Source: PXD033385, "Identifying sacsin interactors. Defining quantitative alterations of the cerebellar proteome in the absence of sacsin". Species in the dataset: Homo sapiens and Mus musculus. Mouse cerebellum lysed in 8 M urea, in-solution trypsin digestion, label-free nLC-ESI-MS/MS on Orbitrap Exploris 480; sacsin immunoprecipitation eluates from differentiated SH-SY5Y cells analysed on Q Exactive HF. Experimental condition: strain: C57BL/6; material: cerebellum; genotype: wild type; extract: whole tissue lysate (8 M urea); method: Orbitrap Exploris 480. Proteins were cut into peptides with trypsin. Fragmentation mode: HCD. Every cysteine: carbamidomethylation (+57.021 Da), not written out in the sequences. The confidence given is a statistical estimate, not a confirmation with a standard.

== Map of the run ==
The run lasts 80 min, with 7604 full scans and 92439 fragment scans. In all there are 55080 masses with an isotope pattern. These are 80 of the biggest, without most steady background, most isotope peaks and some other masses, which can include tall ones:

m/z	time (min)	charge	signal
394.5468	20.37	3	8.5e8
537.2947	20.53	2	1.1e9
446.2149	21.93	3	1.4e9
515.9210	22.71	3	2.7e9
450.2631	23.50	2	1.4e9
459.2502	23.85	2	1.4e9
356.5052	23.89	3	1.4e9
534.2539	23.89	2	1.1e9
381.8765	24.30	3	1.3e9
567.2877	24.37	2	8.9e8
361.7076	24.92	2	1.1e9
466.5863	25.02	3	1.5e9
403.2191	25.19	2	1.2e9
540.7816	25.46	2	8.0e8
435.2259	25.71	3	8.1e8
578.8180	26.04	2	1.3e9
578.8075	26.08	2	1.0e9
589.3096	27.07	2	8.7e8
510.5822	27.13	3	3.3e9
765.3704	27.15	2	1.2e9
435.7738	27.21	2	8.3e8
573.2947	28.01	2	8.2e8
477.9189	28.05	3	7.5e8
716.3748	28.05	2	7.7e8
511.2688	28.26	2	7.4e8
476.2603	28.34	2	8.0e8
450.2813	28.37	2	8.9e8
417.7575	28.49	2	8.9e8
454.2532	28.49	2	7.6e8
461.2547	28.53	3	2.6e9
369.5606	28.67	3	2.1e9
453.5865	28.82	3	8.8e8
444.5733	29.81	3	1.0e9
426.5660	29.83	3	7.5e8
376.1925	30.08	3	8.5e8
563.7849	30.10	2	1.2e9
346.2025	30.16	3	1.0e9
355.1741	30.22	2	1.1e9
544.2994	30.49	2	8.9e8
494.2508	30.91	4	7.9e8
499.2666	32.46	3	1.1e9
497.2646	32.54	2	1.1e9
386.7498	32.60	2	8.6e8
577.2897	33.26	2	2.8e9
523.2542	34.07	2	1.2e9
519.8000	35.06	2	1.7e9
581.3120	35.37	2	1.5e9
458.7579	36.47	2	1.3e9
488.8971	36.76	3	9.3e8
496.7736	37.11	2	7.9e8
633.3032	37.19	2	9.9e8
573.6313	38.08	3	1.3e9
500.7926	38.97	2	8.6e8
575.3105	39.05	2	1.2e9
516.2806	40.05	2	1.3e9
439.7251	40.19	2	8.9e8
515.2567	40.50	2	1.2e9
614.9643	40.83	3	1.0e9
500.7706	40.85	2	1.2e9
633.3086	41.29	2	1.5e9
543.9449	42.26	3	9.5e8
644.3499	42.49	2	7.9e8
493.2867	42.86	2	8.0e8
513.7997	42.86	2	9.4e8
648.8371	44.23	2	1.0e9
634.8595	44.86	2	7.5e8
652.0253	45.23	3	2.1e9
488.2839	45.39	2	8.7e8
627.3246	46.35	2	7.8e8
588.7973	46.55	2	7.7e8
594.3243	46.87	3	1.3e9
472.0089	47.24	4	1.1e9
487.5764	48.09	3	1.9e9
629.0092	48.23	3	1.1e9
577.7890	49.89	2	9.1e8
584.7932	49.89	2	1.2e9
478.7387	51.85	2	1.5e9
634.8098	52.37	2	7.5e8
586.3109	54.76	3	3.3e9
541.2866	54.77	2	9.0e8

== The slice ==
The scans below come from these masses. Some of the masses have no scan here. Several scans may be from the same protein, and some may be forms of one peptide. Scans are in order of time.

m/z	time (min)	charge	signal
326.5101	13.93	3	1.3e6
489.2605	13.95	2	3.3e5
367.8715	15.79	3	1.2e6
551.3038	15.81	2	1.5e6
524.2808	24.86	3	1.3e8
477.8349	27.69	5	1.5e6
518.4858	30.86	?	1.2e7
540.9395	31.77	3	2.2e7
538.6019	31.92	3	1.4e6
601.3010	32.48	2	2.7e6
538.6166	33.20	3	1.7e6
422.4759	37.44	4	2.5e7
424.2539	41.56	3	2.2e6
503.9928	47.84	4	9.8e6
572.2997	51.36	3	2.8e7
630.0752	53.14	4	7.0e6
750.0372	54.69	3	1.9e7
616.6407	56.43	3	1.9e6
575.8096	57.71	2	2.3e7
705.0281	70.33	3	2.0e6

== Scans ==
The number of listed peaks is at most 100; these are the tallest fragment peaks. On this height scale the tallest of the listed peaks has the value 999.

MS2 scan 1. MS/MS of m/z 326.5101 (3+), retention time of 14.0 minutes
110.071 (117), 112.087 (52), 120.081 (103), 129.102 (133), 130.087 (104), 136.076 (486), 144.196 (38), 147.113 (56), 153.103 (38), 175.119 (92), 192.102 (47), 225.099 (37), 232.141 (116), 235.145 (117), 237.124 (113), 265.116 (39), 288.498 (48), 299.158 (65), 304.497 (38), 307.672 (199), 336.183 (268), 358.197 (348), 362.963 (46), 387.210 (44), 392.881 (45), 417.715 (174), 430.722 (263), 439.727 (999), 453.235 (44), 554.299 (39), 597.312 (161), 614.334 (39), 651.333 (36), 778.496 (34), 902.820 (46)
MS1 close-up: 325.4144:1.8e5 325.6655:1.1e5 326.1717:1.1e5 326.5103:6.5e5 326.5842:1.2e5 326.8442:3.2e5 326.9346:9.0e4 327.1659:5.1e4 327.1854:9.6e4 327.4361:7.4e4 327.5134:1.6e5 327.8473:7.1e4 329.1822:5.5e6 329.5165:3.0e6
Annotation: {"y1": 175.119, "y2": 232.141, "y5": 614.334, "y5^2": 307.672, "y6^2": 358.197, "y7^2": 439.727, "y5-NH3": 597.312, "y5-NH3^2": 299.158, "y7-H2O^2": 430.722, "a2": 235.145, "int YT-CO": 237.124, "int YT": 265.116, "Imm-R-NH3": 112.087, "Imm-Y": 136.076}
Suggested sequence: VYTPREGR (0.99)

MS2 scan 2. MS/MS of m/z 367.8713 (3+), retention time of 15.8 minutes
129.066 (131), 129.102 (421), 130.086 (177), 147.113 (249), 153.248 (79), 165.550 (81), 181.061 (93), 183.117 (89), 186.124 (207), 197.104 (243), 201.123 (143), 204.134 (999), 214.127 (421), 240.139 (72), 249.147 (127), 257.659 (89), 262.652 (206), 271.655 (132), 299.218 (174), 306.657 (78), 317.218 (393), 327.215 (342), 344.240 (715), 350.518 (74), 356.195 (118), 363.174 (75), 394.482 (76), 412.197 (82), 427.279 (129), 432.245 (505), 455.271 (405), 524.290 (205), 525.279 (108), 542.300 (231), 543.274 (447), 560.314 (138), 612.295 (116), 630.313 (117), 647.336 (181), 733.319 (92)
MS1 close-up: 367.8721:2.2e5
Annotation: {"y1": 147.113, "y2": 204.134, "y3": 317.218, "y4": 432.245, "y6": 647.336, "b2": 214.127, "b3": 327.215, "b4": 455.271, "b5": 542.300, "b5^2": 271.655, "y1-H2O": 129.102, "y1-NH3": 130.086, "y2-H2O": 186.124, "y5-NH3": 543.274, "y6-NH3": 630.313, "b2-NH3": 197.104, "b5-H2O": 524.290, "b5-NH3": 525.279, "b5-H2O^2": 262.652, "a3": 299.218, "a4": 427.279}
Suggested sequence: GRLQSQDLGK (0.99)

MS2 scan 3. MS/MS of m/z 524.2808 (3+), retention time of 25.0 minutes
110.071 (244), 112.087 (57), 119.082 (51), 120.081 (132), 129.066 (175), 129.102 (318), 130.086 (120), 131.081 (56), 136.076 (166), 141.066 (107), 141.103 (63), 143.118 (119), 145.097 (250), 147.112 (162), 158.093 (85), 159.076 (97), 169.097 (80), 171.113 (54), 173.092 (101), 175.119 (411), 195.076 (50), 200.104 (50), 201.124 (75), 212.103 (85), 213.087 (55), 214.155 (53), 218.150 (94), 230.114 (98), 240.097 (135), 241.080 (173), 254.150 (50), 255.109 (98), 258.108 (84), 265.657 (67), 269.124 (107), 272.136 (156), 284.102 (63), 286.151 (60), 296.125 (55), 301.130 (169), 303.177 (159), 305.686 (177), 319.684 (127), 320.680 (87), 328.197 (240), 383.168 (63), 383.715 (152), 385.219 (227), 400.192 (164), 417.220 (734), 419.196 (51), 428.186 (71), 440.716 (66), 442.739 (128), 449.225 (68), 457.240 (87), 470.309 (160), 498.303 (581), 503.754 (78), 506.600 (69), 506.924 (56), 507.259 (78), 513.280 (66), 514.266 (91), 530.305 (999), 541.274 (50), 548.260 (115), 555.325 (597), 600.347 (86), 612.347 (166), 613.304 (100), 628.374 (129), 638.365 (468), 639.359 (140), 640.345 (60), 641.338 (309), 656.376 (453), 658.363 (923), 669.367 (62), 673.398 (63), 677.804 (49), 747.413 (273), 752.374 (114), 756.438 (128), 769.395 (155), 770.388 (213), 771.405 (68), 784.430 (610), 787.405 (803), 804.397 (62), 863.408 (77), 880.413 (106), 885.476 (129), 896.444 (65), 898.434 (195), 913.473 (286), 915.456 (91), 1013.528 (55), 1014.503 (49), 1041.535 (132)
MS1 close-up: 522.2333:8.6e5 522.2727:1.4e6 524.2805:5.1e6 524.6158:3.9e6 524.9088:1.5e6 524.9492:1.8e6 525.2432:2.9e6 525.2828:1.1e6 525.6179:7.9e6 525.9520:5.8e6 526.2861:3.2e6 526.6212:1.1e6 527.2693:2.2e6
Annotation: {"y1": 175.119, "y2": 303.177, "y3": 417.220, "y4": 530.305, "y4^2": 265.657, "y5": 658.363, "y6": 787.405, "y7": 915.456, "b2": 272.136, "b3": 385.219, "b4": 498.303, "b5": 555.325, "b6": 656.376, "b7": 784.430, "b8": 913.473, "b8^2": 457.240, "b9": 1041.535, "y1-NH3": 158.093, "y2-NH3": 286.151, "y3-NH3": 400.192, "y4-NH3": 513.280, "y5-NH3": 641.338, "y6-H2O": 769.395, "y7-NH3": 898.434, "b2-NH3": 255.109, "b6-H2O": 638.365, "b6-H2O^2": 319.684, "b7-H2O^2": 383.715, "b8-NH3": 896.444, "a4": 470.309, "a6": 628.374, "a7": 756.438, "a8": 885.476, "int GT-CO": 131.081, "int GT-H2O": 141.066, "int IG-CO": 143.118, "int GT": 159.076, "int IG": 171.113, "int TQ-H2O": 212.103, "int TQ": 230.114, "int QE-H2O": 240.097, "int QE": 258.108, "Imm-R-NH3": 112.087}
Suggested sequence: DRIIGTQEQLNQR (0.99)

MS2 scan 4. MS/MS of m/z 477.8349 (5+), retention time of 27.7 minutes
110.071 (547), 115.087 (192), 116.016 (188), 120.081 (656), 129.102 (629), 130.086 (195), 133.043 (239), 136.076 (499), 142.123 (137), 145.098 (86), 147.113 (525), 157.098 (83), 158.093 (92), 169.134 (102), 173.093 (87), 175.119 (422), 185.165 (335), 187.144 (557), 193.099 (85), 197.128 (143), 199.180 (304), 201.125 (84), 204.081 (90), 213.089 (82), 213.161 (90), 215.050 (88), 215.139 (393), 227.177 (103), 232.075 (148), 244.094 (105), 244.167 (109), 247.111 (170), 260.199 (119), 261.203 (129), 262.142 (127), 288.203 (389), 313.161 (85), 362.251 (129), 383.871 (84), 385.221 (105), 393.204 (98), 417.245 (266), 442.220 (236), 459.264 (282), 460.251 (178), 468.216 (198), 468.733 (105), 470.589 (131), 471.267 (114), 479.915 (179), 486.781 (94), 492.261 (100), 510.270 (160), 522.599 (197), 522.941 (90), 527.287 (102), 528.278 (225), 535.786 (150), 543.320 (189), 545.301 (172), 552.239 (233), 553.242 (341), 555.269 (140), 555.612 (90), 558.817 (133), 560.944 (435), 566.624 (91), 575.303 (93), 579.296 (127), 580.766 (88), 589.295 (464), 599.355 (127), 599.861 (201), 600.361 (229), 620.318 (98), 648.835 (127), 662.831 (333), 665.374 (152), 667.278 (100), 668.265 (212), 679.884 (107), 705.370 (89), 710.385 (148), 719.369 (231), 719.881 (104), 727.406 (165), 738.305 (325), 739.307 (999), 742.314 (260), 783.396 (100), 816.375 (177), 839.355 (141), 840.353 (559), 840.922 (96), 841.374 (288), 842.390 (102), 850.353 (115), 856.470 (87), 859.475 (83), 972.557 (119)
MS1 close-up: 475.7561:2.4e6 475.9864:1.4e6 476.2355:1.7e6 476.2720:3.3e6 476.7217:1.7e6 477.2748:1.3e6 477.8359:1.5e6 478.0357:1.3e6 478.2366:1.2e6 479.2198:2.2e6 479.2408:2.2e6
Annotation: {"y1": 175.119, "y2": 288.203, "y3": 417.245, "y4": 545.301, "b3": 385.221, "b6^3": 262.142, "b9^2": 589.295, "b9^3": 393.204, "b10^2": 662.831, "b10^3": 442.220, "b11^2": 719.369, "b11^3": 479.915, "b12^2": 783.396, "b12^3": 522.599, "b13^2": 840.922, "b13^3": 560.944, "y1-NH3": 158.093, "y4-H2O": 527.287, "y4-NH3": 528.278, "Imm-H": 110.071, "Imm-F": 120.081, "Imm-C(cam)": 133.043}
Suggested sequence: LRDNREQQHFLQDCQELR (0.99)

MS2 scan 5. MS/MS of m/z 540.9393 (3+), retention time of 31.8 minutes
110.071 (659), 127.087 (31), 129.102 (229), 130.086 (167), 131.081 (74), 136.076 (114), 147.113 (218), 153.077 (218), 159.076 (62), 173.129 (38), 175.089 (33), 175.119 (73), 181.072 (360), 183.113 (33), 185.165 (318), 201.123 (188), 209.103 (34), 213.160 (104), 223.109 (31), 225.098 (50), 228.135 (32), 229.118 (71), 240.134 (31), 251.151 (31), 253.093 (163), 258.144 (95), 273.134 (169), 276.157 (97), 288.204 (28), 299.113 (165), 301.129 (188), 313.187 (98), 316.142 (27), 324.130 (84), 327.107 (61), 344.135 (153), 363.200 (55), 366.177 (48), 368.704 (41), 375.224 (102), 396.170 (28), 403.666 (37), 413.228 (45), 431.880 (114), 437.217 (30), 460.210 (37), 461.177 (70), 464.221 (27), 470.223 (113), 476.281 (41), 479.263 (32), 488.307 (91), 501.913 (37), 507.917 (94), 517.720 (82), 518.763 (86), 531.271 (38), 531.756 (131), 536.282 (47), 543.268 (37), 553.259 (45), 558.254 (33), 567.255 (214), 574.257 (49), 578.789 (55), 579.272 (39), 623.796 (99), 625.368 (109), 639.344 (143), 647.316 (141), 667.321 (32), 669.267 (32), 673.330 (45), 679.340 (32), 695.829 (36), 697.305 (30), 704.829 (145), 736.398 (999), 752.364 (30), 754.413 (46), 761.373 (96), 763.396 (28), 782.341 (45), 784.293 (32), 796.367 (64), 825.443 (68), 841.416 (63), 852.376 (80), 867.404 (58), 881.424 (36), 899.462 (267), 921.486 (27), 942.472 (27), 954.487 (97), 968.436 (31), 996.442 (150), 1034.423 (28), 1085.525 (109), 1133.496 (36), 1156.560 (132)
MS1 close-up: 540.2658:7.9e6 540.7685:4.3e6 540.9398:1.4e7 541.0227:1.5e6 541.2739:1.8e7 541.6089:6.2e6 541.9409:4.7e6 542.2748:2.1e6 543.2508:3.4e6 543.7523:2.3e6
Annotation: {"y1": 147.113, "y2": 276.157, "y3": 375.224, "y4": 488.307, "y5": 625.368, "y5^2": 313.187, "y6": 754.413, "y7": 825.443, "y7^2": 413.228, "y8": 954.487, "y9": 1085.525, "y9^2": 543.268, "y10": 1156.560, "y10^2": 578.789, "y11^2": 647.316, "y11^3": 431.880, "y12^2": 704.829, "y12^3": 470.223, "y13^2": 761.373, "y13^3": 507.917, "b2": 213.160, "b5": 536.282, "b6": 667.321, "b7": 796.367, "b8": 867.404, "b9": 996.442, "b10": 1133.496, "b10^2": 567.255, "b11^2": 623.796, "b12^2": 673.330, "y1-H2O": 129.102, "y1-NH3": 130.086, "y2-H2O": 258.144, "y6-H2O": 736.398, "y6-H2O^2": 368.704, "y12-H2O^2": 695.829, "y13-H2O^2": 752.364, "b10-H2O^2": 558.254, "a2": 185.165, "int LD-CO": 201.123, "int HA": 209.103, "int DH-CO": 225.098, "int LD": 229.118, "int HL": 251.151, "int DH": 253.093, "int DHA": 324.130, "int LDH": 366.177, "int EHLV": 479.263, "Imm-H": 110.071}
Suggested sequence: VLDHAMEAEHLVEK (0.99)

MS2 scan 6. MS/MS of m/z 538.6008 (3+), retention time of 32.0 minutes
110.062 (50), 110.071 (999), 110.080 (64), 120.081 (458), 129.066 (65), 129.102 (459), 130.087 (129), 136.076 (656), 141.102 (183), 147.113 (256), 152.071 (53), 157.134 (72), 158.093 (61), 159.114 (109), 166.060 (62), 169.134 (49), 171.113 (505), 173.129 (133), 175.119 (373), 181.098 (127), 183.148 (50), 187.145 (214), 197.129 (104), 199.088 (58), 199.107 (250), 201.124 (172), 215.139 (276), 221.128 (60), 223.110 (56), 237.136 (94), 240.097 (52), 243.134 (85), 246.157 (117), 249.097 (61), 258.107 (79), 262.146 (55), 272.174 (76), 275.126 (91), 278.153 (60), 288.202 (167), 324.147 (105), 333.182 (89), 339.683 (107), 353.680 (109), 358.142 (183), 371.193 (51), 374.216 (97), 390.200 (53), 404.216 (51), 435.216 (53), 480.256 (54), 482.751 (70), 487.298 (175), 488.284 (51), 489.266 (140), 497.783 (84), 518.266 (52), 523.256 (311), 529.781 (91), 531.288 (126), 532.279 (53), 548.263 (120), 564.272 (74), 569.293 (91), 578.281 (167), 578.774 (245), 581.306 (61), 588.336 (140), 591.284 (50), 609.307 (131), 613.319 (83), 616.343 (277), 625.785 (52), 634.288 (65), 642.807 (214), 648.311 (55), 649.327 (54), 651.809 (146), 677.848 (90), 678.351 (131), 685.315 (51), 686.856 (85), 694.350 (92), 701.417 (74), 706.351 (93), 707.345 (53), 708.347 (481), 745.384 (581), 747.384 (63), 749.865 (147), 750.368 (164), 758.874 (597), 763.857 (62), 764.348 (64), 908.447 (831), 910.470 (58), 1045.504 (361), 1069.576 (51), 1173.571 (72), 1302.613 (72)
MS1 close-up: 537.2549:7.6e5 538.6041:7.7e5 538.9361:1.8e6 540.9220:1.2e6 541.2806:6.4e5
Annotation: {"y1": 175.119, "y2": 246.157, "y3": 374.216, "y4": 487.298, "y5": 616.343, "y6": 745.384, "y7": 908.447, "y8": 1045.504, "y8^2": 523.256, "y9": 1173.571, "y10": 1302.613, "y10^2": 651.809, "y11^2": 708.347, "y12^2": 758.874, "b2": 199.107, "b5": 569.293, "b6": 706.351, "b6^2": 353.680, "b7^2": 435.216, "y1-NH3": 158.093, "y9-H2O^2": 578.281, "y9-NH3^2": 578.774, "y10-H2O^2": 642.807, "y12-H2O^2": 749.865, "y12-NH3^2": 750.368, "b2-H2O": 181.098, "a2": 171.113, "int TL-CO": 187.145, "int TL-H2O": 197.129, "int TL": 215.139, "int EQ-H2O": 240.097, "int LE": 243.134, "int EQ": 258.107, "int LEQ": 371.193, "Imm-H": 110.071, "Imm-Y": 136.076}
Suggested sequence: PTLEQHYEELQAR (0.99)

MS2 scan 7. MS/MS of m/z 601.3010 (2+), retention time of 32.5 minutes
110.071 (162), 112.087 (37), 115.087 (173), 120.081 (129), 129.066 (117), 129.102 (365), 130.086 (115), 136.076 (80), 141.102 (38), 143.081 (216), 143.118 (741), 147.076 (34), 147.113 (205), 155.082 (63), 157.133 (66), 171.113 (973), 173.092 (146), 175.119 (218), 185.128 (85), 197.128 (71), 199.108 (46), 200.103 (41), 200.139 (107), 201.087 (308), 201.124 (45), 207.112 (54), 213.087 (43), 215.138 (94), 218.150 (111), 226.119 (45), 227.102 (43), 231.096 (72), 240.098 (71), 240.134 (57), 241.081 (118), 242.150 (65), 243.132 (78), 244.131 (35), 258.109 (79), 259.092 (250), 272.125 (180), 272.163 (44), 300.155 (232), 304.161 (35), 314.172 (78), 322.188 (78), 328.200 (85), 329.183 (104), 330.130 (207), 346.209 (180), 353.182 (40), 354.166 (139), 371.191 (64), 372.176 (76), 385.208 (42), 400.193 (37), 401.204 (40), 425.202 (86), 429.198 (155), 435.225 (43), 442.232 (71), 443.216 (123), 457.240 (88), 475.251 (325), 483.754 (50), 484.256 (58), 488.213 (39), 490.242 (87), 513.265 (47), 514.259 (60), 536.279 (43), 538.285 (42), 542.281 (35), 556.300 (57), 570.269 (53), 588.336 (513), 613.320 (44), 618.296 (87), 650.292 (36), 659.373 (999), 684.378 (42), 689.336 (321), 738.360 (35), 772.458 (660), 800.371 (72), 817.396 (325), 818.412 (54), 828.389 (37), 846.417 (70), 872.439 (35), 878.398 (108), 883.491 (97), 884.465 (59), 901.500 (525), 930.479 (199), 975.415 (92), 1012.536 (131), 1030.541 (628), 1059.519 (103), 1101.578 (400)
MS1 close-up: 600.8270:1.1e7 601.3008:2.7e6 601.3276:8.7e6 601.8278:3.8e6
Annotation: {"y1": 175.119, "y2": 304.161, "y3": 490.242, "y4": 618.296, "y5": 689.336, "y6": 817.396, "y7": 930.479, "y8": 1059.519, "b2": 143.081, "b3": 272.125, "b4": 385.208, "b5": 513.265, "y6-NH3": 800.371, "y6-H2O^2": 400.193, "a2": 115.087, "a3": 244.131, "Imm-R-NH3": 112.087}
Suggested sequence: AAELQAQWER (0.90)

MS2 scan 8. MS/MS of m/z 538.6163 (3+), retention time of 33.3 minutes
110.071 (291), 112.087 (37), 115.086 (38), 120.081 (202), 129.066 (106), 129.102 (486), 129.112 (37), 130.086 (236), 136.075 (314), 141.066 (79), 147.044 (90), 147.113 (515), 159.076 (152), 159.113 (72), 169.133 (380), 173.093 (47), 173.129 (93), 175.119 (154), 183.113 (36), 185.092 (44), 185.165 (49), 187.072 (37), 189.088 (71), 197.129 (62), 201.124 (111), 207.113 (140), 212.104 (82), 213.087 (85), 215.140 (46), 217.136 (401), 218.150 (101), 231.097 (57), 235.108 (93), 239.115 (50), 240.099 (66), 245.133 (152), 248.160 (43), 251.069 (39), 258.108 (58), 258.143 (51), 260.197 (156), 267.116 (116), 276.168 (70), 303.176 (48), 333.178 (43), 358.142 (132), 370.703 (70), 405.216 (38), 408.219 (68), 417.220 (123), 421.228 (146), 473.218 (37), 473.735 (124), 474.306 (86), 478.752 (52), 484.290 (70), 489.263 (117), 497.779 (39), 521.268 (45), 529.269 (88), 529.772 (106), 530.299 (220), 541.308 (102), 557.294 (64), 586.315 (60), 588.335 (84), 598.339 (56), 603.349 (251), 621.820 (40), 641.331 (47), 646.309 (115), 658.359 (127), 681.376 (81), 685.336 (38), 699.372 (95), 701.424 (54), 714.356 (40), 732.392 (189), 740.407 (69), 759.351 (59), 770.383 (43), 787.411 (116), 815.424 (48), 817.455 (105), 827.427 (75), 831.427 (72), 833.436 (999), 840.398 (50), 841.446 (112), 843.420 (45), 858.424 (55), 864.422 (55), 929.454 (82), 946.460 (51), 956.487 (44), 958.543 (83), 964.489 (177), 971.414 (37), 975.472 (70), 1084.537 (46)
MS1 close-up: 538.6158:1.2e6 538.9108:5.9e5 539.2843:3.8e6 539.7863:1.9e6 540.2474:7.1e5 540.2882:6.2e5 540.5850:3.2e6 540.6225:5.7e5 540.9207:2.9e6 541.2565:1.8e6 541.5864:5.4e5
Annotation: no ion series assigned
Suggested sequence: unknown

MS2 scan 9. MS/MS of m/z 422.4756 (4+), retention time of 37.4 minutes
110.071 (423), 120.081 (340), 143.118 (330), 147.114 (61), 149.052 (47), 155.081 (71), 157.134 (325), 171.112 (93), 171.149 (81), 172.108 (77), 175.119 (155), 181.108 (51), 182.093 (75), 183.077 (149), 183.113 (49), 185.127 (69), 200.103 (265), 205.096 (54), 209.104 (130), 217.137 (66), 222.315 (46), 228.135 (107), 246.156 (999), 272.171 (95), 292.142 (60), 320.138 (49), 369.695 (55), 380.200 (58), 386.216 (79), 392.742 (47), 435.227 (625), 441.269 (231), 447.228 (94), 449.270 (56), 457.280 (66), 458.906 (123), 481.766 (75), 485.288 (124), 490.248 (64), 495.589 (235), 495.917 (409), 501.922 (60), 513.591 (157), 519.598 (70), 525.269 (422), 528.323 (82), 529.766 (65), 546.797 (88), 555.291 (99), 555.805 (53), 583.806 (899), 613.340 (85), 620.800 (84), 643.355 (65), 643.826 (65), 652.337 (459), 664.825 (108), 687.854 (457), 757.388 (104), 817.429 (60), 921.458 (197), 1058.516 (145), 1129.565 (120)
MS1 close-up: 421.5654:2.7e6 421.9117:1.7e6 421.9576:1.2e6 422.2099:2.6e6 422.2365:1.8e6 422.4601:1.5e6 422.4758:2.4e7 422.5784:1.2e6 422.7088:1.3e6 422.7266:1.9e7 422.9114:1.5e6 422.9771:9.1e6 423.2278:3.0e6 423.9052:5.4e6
Annotation: {"y1": 175.119, "y2": 246.156, "y8^2": 481.766, "y9^2": 555.291, "y10^2": 583.806, "y11^2": 652.337, "y11^3": 435.227, "y12^2": 687.854, "y12^3": 458.906, "y14^3": 525.269, "b2": 185.127, "y5-NH3": 613.340, "y7-NH3": 817.429, "y11-NH3^2": 643.826, "a2": 157.134, "int AQ-CO": 172.108, "int AH-CO": 181.108, "int AQ": 200.103, "int GF": 205.096, "int AH": 209.104, "Imm-H": 110.071, "Imm-F": 120.081}
Suggested sequence: LAQAHGFQGFLRDAR (0.99)

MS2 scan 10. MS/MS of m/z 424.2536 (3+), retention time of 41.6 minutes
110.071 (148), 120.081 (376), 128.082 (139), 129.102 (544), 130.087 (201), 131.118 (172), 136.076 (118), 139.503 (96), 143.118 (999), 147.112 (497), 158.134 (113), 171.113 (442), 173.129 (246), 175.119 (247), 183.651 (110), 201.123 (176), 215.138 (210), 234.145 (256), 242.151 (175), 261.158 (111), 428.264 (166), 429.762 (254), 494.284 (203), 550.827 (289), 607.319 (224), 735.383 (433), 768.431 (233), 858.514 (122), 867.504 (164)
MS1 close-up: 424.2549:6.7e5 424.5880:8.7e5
Annotation: {"y1": 147.112, "y2": 234.145, "y8": 858.514, "y8^2": 429.762, "y9^2": 494.284, "y10^2": 550.827, "b2": 171.113, "y1-H2O": 129.102, "y1-NH3": 130.087, "y4-NH3^2": 215.138, "a2": 143.118, "int QL": 242.151}
Suggested sequence: GLLEAGRQLVSK (0.90)

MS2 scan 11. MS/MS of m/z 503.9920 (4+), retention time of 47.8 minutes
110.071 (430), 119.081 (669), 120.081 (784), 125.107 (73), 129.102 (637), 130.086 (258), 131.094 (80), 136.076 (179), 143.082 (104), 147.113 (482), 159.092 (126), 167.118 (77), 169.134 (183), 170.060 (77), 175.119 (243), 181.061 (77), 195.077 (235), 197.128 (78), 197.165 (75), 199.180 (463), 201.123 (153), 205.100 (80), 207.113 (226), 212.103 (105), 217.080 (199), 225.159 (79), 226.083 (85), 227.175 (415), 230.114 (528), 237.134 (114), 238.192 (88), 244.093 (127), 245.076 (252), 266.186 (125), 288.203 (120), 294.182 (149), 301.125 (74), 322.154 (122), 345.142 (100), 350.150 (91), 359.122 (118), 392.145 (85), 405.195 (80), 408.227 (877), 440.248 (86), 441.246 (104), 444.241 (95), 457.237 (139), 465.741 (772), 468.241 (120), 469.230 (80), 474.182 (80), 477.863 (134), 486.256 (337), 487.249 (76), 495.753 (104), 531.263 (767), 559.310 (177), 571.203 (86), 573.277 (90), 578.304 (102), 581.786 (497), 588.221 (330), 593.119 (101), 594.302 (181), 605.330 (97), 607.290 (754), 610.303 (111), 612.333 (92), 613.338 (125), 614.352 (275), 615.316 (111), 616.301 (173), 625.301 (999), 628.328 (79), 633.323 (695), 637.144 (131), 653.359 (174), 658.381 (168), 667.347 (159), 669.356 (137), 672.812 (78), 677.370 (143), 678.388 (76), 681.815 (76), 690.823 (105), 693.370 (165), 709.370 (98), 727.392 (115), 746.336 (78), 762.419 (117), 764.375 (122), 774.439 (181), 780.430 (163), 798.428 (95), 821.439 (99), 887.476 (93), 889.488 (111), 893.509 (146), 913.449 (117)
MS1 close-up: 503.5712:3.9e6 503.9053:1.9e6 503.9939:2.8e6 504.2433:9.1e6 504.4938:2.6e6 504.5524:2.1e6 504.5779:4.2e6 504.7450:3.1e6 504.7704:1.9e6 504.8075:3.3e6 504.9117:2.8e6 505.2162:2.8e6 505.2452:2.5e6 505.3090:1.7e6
Annotation: {"y1": 175.119, "y2": 288.203, "y7^2": 408.227, "y8^2": 465.741, "y9^2": 531.263, "y10^2": 581.786, "y11^2": 625.301, "y12^2": 690.823, "b4": 486.256, "b5": 633.323, "y5-NH3": 613.338, "y6-NH3": 727.392, "y7-NH3": 798.428, "y8-NH3": 913.449, "y10-NH3^2": 573.277, "y12-H2O^2": 681.815, "b2-NH3": 225.159, "b4-H2O": 468.241, "b4-NH3": 469.230, "b5-H2O": 615.316, "b5-NH3": 616.301, "a5": 605.330, "int EDF": 392.145, "Imm-F": 120.081}
Suggested sequence: KLEDFMSTMDANGERIR (0.99)

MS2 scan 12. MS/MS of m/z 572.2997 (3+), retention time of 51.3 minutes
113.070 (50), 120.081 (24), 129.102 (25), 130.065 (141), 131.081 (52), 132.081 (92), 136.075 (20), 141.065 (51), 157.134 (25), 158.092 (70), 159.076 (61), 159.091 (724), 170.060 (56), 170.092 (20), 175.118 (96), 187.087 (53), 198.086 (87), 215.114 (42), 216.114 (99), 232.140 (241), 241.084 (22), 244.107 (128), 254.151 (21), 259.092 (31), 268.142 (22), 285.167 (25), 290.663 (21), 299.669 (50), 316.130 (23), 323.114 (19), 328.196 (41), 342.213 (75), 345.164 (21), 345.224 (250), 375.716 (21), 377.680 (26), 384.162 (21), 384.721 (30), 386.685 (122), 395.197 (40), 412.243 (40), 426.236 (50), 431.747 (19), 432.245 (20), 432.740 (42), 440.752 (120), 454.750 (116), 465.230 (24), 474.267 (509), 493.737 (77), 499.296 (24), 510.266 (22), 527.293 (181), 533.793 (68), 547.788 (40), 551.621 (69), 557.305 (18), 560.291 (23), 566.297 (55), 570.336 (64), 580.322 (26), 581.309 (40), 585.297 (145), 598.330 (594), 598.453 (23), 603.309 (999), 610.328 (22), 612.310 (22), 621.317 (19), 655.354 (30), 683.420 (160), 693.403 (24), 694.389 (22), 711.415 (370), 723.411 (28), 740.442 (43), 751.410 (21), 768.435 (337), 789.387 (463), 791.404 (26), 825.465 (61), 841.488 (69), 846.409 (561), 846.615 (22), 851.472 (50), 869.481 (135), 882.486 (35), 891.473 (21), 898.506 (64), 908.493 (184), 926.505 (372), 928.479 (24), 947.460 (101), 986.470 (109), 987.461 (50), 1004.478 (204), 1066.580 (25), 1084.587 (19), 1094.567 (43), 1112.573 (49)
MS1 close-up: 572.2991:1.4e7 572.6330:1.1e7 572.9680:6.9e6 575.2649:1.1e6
Annotation: {"y1": 175.118, "y2": 232.140, "y3": 345.224, "y4": 474.267, "y5": 603.309, "y6": 789.387, "y6^2": 395.197, "y7": 846.409, "y8": 947.460, "y9": 1004.478, "b2": 285.167, "b4": 527.293, "b5": 598.330, "b5^2": 299.669, "b6": 711.415, "b7": 768.435, "b7^2": 384.721, "b8": 869.481, "b9": 926.505, "b10": 1112.573, "b11^2": 621.317, "y1-NH3": 158.092, "y2-NH3": 215.114, "y3-NH3": 328.196, "y5-H2O": 585.297, "y6-NH3^2": 386.685, "y8-H2O^2": 465.230, "y9-H2O": 986.470, "y9-NH3": 987.461, "y9-H2O^2": 493.737, "b2-NH3": 268.142, "b4-NH3": 510.266, "b5-H2O": 580.322, "b5-NH3": 581.309, "b5-H2O^2": 290.663, "b6-H2O": 693.403, "b6-NH3": 694.389, "b7-NH3": 751.410, "b7-H2O^2": 375.716, "b8-H2O": 851.472, "b8-H2O^2": 426.236, "b9-H2O": 908.493, "b9-H2O^2": 454.750, "b10-H2O": 1094.567, "b10-H2O^2": 547.788, "b11-H2O^2": 612.310, "a4": 499.296, "a5": 570.336, "a6": 683.420, "a7": 740.442, "a8": 841.488, "a9": 898.506, "a10": 1084.587, "parent-H2O^3": 566.297, "int GT-CO": 131.081, "int GT-H2O": 141.065, "int GT": 159.076, "int GW-CO": 216.114, "int EE-H2O": 241.084, "int GW": 244.107, "int EE": 259.092, "int WE": 316.130, "Imm-W": 159.091}
Suggested sequence: QRLEALGTGWEELGR (0.99)

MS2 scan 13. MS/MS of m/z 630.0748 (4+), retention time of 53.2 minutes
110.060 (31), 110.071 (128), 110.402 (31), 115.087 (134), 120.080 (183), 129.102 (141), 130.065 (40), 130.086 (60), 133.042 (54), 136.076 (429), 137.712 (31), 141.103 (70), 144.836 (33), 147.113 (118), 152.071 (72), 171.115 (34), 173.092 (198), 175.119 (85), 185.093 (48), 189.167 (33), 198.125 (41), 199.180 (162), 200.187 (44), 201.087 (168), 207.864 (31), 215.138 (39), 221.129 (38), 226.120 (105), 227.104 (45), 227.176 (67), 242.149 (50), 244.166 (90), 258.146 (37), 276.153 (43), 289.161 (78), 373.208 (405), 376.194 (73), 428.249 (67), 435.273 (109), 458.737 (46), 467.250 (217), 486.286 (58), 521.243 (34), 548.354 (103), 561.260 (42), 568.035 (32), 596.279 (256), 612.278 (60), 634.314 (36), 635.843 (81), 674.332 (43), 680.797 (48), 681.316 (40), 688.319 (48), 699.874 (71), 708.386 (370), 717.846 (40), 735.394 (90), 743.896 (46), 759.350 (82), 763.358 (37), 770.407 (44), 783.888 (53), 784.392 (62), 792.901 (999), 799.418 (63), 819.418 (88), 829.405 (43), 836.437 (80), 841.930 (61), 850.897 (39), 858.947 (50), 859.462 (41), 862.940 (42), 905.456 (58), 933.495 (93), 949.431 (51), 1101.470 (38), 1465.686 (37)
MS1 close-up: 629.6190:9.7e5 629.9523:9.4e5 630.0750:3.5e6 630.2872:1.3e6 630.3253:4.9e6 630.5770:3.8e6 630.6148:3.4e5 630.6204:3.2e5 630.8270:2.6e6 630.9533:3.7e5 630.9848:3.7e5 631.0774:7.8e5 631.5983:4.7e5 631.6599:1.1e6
Annotation: {"y1": 175.119, "y3": 435.273, "y4": 548.354, "y5": 708.386, "y6": 836.437, "y7": 933.495, "y7^2": 467.250, "b7": 799.418, "b11^2": 635.843, "b12^2": 699.874, "b13^2": 735.394, "b14^2": 792.901, "b16^2": 905.456, "y6-NH3": 819.418, "y7-NH3^2": 458.737, "b14-H2O^2": 783.888, "b14-NH3^2": 784.392, "Imm-F": 120.080, "Imm-C(cam)": 133.042}
Suggested sequence: LRTLGEEVTRDQADPQCLFLR (0.99)

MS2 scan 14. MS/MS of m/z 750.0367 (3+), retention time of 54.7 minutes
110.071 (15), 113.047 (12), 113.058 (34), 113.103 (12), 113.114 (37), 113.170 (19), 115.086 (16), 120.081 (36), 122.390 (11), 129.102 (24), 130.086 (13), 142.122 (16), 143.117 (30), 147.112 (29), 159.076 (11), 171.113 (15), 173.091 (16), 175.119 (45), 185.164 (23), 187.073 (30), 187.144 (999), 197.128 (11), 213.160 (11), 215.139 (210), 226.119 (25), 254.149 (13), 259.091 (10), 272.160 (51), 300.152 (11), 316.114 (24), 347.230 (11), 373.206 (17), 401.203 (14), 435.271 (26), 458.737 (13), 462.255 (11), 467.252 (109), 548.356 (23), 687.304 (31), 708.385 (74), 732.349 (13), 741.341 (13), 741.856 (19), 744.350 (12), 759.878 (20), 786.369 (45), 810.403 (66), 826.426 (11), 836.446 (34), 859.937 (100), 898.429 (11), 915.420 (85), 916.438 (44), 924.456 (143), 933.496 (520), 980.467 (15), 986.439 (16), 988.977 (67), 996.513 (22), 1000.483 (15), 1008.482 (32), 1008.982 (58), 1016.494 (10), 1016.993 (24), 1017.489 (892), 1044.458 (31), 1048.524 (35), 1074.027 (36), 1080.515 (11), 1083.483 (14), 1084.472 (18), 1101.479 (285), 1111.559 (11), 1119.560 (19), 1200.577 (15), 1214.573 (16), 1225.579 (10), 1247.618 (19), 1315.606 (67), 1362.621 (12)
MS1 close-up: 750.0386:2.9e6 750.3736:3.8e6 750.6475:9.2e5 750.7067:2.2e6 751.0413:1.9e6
Against scan 13, the neutral mass is about 269.18 Da lighter. The peaks in common include that scan's y1, y3, y4, y5, y6, y7 and y7^2.
Annotation: {"y1": 175.119, "y3": 435.271, "y4": 548.356, "y5": 708.385, "y6": 836.446, "y7": 933.496, "y7^2": 467.252, "y8": 1048.524, "y9": 1119.560, "y10": 1247.618, "y12^2": 759.878, "y13^2": 810.403, "y14^2": 859.937, "y15^2": 924.456, "y16^2": 988.977, "y17^2": 1017.489, "y18^2": 1074.027, "b2": 215.139, "b3": 272.160, "b4": 401.203, "b11": 1200.577, "b12": 1315.606, "y7-NH3^2": 458.737, "y16-NH3^2": 980.467, "y17-H2O^2": 1008.482, "y17-NH3^2": 1008.982, "b2-H2O": 197.128, "b3-H2O": 254.149, "a2": 187.144, "a4": 373.206, "int LG-CO": 143.117, "int GE-CO": 159.076, "int LG": 171.113, "int GE": 187.073, "int PQ": 226.119, "int EE": 259.091, "int LGE": 300.152, "int GEE": 316.114, "Imm-F": 120.081}
Suggested sequence: TLGEEVTRDQADPQCLFLR (0.99)

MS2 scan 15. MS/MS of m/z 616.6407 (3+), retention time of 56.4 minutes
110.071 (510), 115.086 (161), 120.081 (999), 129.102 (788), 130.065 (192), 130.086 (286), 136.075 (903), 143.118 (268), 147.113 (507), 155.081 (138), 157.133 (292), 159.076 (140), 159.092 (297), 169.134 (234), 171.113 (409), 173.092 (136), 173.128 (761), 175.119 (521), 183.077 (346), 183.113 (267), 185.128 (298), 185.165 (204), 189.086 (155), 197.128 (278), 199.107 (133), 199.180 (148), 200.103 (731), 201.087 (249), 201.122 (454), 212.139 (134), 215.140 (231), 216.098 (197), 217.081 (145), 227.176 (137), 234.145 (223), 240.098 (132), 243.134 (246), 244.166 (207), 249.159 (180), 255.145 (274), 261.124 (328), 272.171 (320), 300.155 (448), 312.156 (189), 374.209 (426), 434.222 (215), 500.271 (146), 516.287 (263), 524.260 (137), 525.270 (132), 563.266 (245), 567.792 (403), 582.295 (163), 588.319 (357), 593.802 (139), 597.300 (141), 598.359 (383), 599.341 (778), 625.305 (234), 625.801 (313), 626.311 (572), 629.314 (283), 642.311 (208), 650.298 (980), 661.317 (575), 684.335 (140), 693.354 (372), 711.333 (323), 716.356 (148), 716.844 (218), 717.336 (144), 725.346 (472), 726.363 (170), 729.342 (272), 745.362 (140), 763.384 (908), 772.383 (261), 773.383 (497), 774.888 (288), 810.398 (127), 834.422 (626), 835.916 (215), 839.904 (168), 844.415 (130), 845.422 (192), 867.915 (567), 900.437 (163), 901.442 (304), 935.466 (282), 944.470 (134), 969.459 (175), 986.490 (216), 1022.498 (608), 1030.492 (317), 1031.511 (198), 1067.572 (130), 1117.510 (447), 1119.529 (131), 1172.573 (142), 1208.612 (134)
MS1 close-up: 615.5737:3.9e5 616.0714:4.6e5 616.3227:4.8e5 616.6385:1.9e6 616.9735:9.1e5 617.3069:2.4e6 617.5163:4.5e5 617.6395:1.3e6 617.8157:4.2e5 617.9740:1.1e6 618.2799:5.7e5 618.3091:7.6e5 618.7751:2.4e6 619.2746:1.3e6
Annotation: {"y1": 175.119, "y10^2": 625.801, "y11^2": 661.317, "y12^2": 725.346, "y13^2": 774.888, "y15^2": 867.915, "b2": 171.113, "b3": 300.155, "y10-CH4SO^2": 593.802, "y12-CH4SO^2": 693.354, "y12-NH3^2": 716.844, "y15-CH4SO^2": 835.916, "a2": 143.118, "Imm-W": 159.092}
Suggested sequence: LGEVQAGWEDLRATM(ox)R (0.99)

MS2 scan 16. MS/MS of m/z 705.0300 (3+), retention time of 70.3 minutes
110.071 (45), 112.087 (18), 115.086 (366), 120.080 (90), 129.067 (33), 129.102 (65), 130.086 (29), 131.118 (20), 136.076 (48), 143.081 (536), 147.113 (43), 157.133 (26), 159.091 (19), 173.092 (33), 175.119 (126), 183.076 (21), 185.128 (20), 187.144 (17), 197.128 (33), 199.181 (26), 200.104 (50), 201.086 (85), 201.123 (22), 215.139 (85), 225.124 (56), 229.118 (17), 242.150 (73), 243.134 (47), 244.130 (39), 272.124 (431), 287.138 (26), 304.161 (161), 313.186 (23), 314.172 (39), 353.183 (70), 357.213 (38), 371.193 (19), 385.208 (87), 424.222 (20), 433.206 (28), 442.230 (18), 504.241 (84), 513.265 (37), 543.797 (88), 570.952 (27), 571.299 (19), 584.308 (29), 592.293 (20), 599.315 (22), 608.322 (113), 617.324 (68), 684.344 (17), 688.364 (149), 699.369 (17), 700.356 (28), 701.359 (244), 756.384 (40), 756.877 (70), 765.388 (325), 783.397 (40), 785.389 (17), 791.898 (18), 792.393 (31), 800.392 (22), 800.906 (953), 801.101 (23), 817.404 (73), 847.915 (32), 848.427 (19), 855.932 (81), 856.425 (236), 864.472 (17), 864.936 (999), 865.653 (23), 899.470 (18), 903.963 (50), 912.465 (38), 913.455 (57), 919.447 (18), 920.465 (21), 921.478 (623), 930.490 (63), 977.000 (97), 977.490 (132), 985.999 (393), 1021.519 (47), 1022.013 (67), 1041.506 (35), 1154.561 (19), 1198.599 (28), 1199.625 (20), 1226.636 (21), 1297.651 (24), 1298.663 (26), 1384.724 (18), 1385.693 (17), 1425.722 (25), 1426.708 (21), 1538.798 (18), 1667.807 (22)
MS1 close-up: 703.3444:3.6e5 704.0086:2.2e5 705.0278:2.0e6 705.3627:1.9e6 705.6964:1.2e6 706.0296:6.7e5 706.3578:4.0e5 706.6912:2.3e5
Against scan 7, this peptide measures about 911.48 Da heavier. The peaks in common include scan 7's b2, b3, b4, b5, y1 and y2.
Annotation: {"y1": 175.119, "y2": 304.161, "y3": 433.206, "y4": 504.241, "y5": 617.324, "y6": 688.364, "y7": 817.404, "y8": 930.490, "y9^2": 543.797, "y10^2": 608.322, "y11^2": 701.359, "y12^2": 765.388, "y13^2": 800.906, "y14^2": 864.936, "y15^2": 921.478, "y16^2": 985.999, "y17^2": 1021.519, "b2": 143.081, "b3": 272.124, "b4": 385.208, "b5": 513.265, "b6": 584.308, "b10^2": 592.293, "b12": 1425.722, "y2-NH3": 287.138, "y5-H2O": 599.315, "y8-NH3": 913.455, "y10-NH3": 1198.599, "y12-H2O^2": 756.384, "y12-NH3^2": 756.877, "y13-H2O^2": 791.898, "y13-NH3^2": 792.393, "y14-H2O^2": 855.932, "y14-NH3^2": 856.425, "y16-H2O^2": 977.000, "y16-NH3^2": 977.490, "a2": 115.086, "a3": 244.130, "a4": 357.213, "int AL-CO": 157.133, "int AE-CO": 173.092, "int AE-H2O": 183.076, "int AL": 185.128, "int QA": 200.104, "int AE": 201.086, "int EL-CO": 215.139, "int EL-H2O": 225.124, "int LQ": 242.150, "int EL": 243.134, "int LQA": 313.186, "int AEL": 314.172, "int ELQ-H2O": 353.183, "int ELQ": 371.193, "int AELQ": 442.230, "Imm-R-NH3": 112.087, "Imm-W": 159.091, "y17^2 isotope": 1022.013}
Suggested sequence: AAELQAQWERLEALAEER (0.99)

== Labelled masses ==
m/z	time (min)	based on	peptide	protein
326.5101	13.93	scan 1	VYTPREGR	Sptbn2
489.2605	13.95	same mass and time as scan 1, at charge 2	VYTPREGR	Sptbn2
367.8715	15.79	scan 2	GRLQSQDLGK	Sptbn2
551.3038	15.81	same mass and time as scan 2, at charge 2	GRLQSQDLGK	Sptbn2
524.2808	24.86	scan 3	DRIIGTQEQLNQR	Sptbn2
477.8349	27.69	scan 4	LRDNREQQHFLQDCQELR	Sptbn2
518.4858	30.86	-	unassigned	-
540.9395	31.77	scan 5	VLDHAMEAEHLVEK	Sptbn2
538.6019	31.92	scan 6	PTLEQHYEELQAR	Sptbn2
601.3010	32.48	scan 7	AAELQAQWER	Sptbn2
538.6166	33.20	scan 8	unassigned	-
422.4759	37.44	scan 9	LAQAHGFQGFLRDAR	Sptbn2
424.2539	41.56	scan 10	GLLEAGRQLVSK	Sptbn2
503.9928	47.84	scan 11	KLEDFMSTMDANGERIR	Sptbn2
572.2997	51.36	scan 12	QRLEALGTGWEELGR	Sptbn2
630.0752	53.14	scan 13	LRTLGEEVTRDQADPQCLFLR	Sptbn2
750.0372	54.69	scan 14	TLGEEVTRDQADPQCLFLR	Sptbn2
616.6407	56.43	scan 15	LGEVQAGWEDLRATM(ox)R	Sptbn2
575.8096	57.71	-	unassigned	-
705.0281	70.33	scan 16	AAELQAQWERLEALAEER	Sptbn2

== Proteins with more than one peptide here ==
- Scans 1, 2, 3, 4, 5, 6, 7, 9, 10, 11, 12, 13, 14, 15 and 16: 15 peptides of Spectrin beta chain (Sptbn2, Q68FG2). These scans cover residues 296-309, 383-390, 552-561, 722-739, 828-840, 927-939, 1040-1055, 1124-1159, 1168-1182, 1213-1241 and 1274-1291 of its 2388 residues.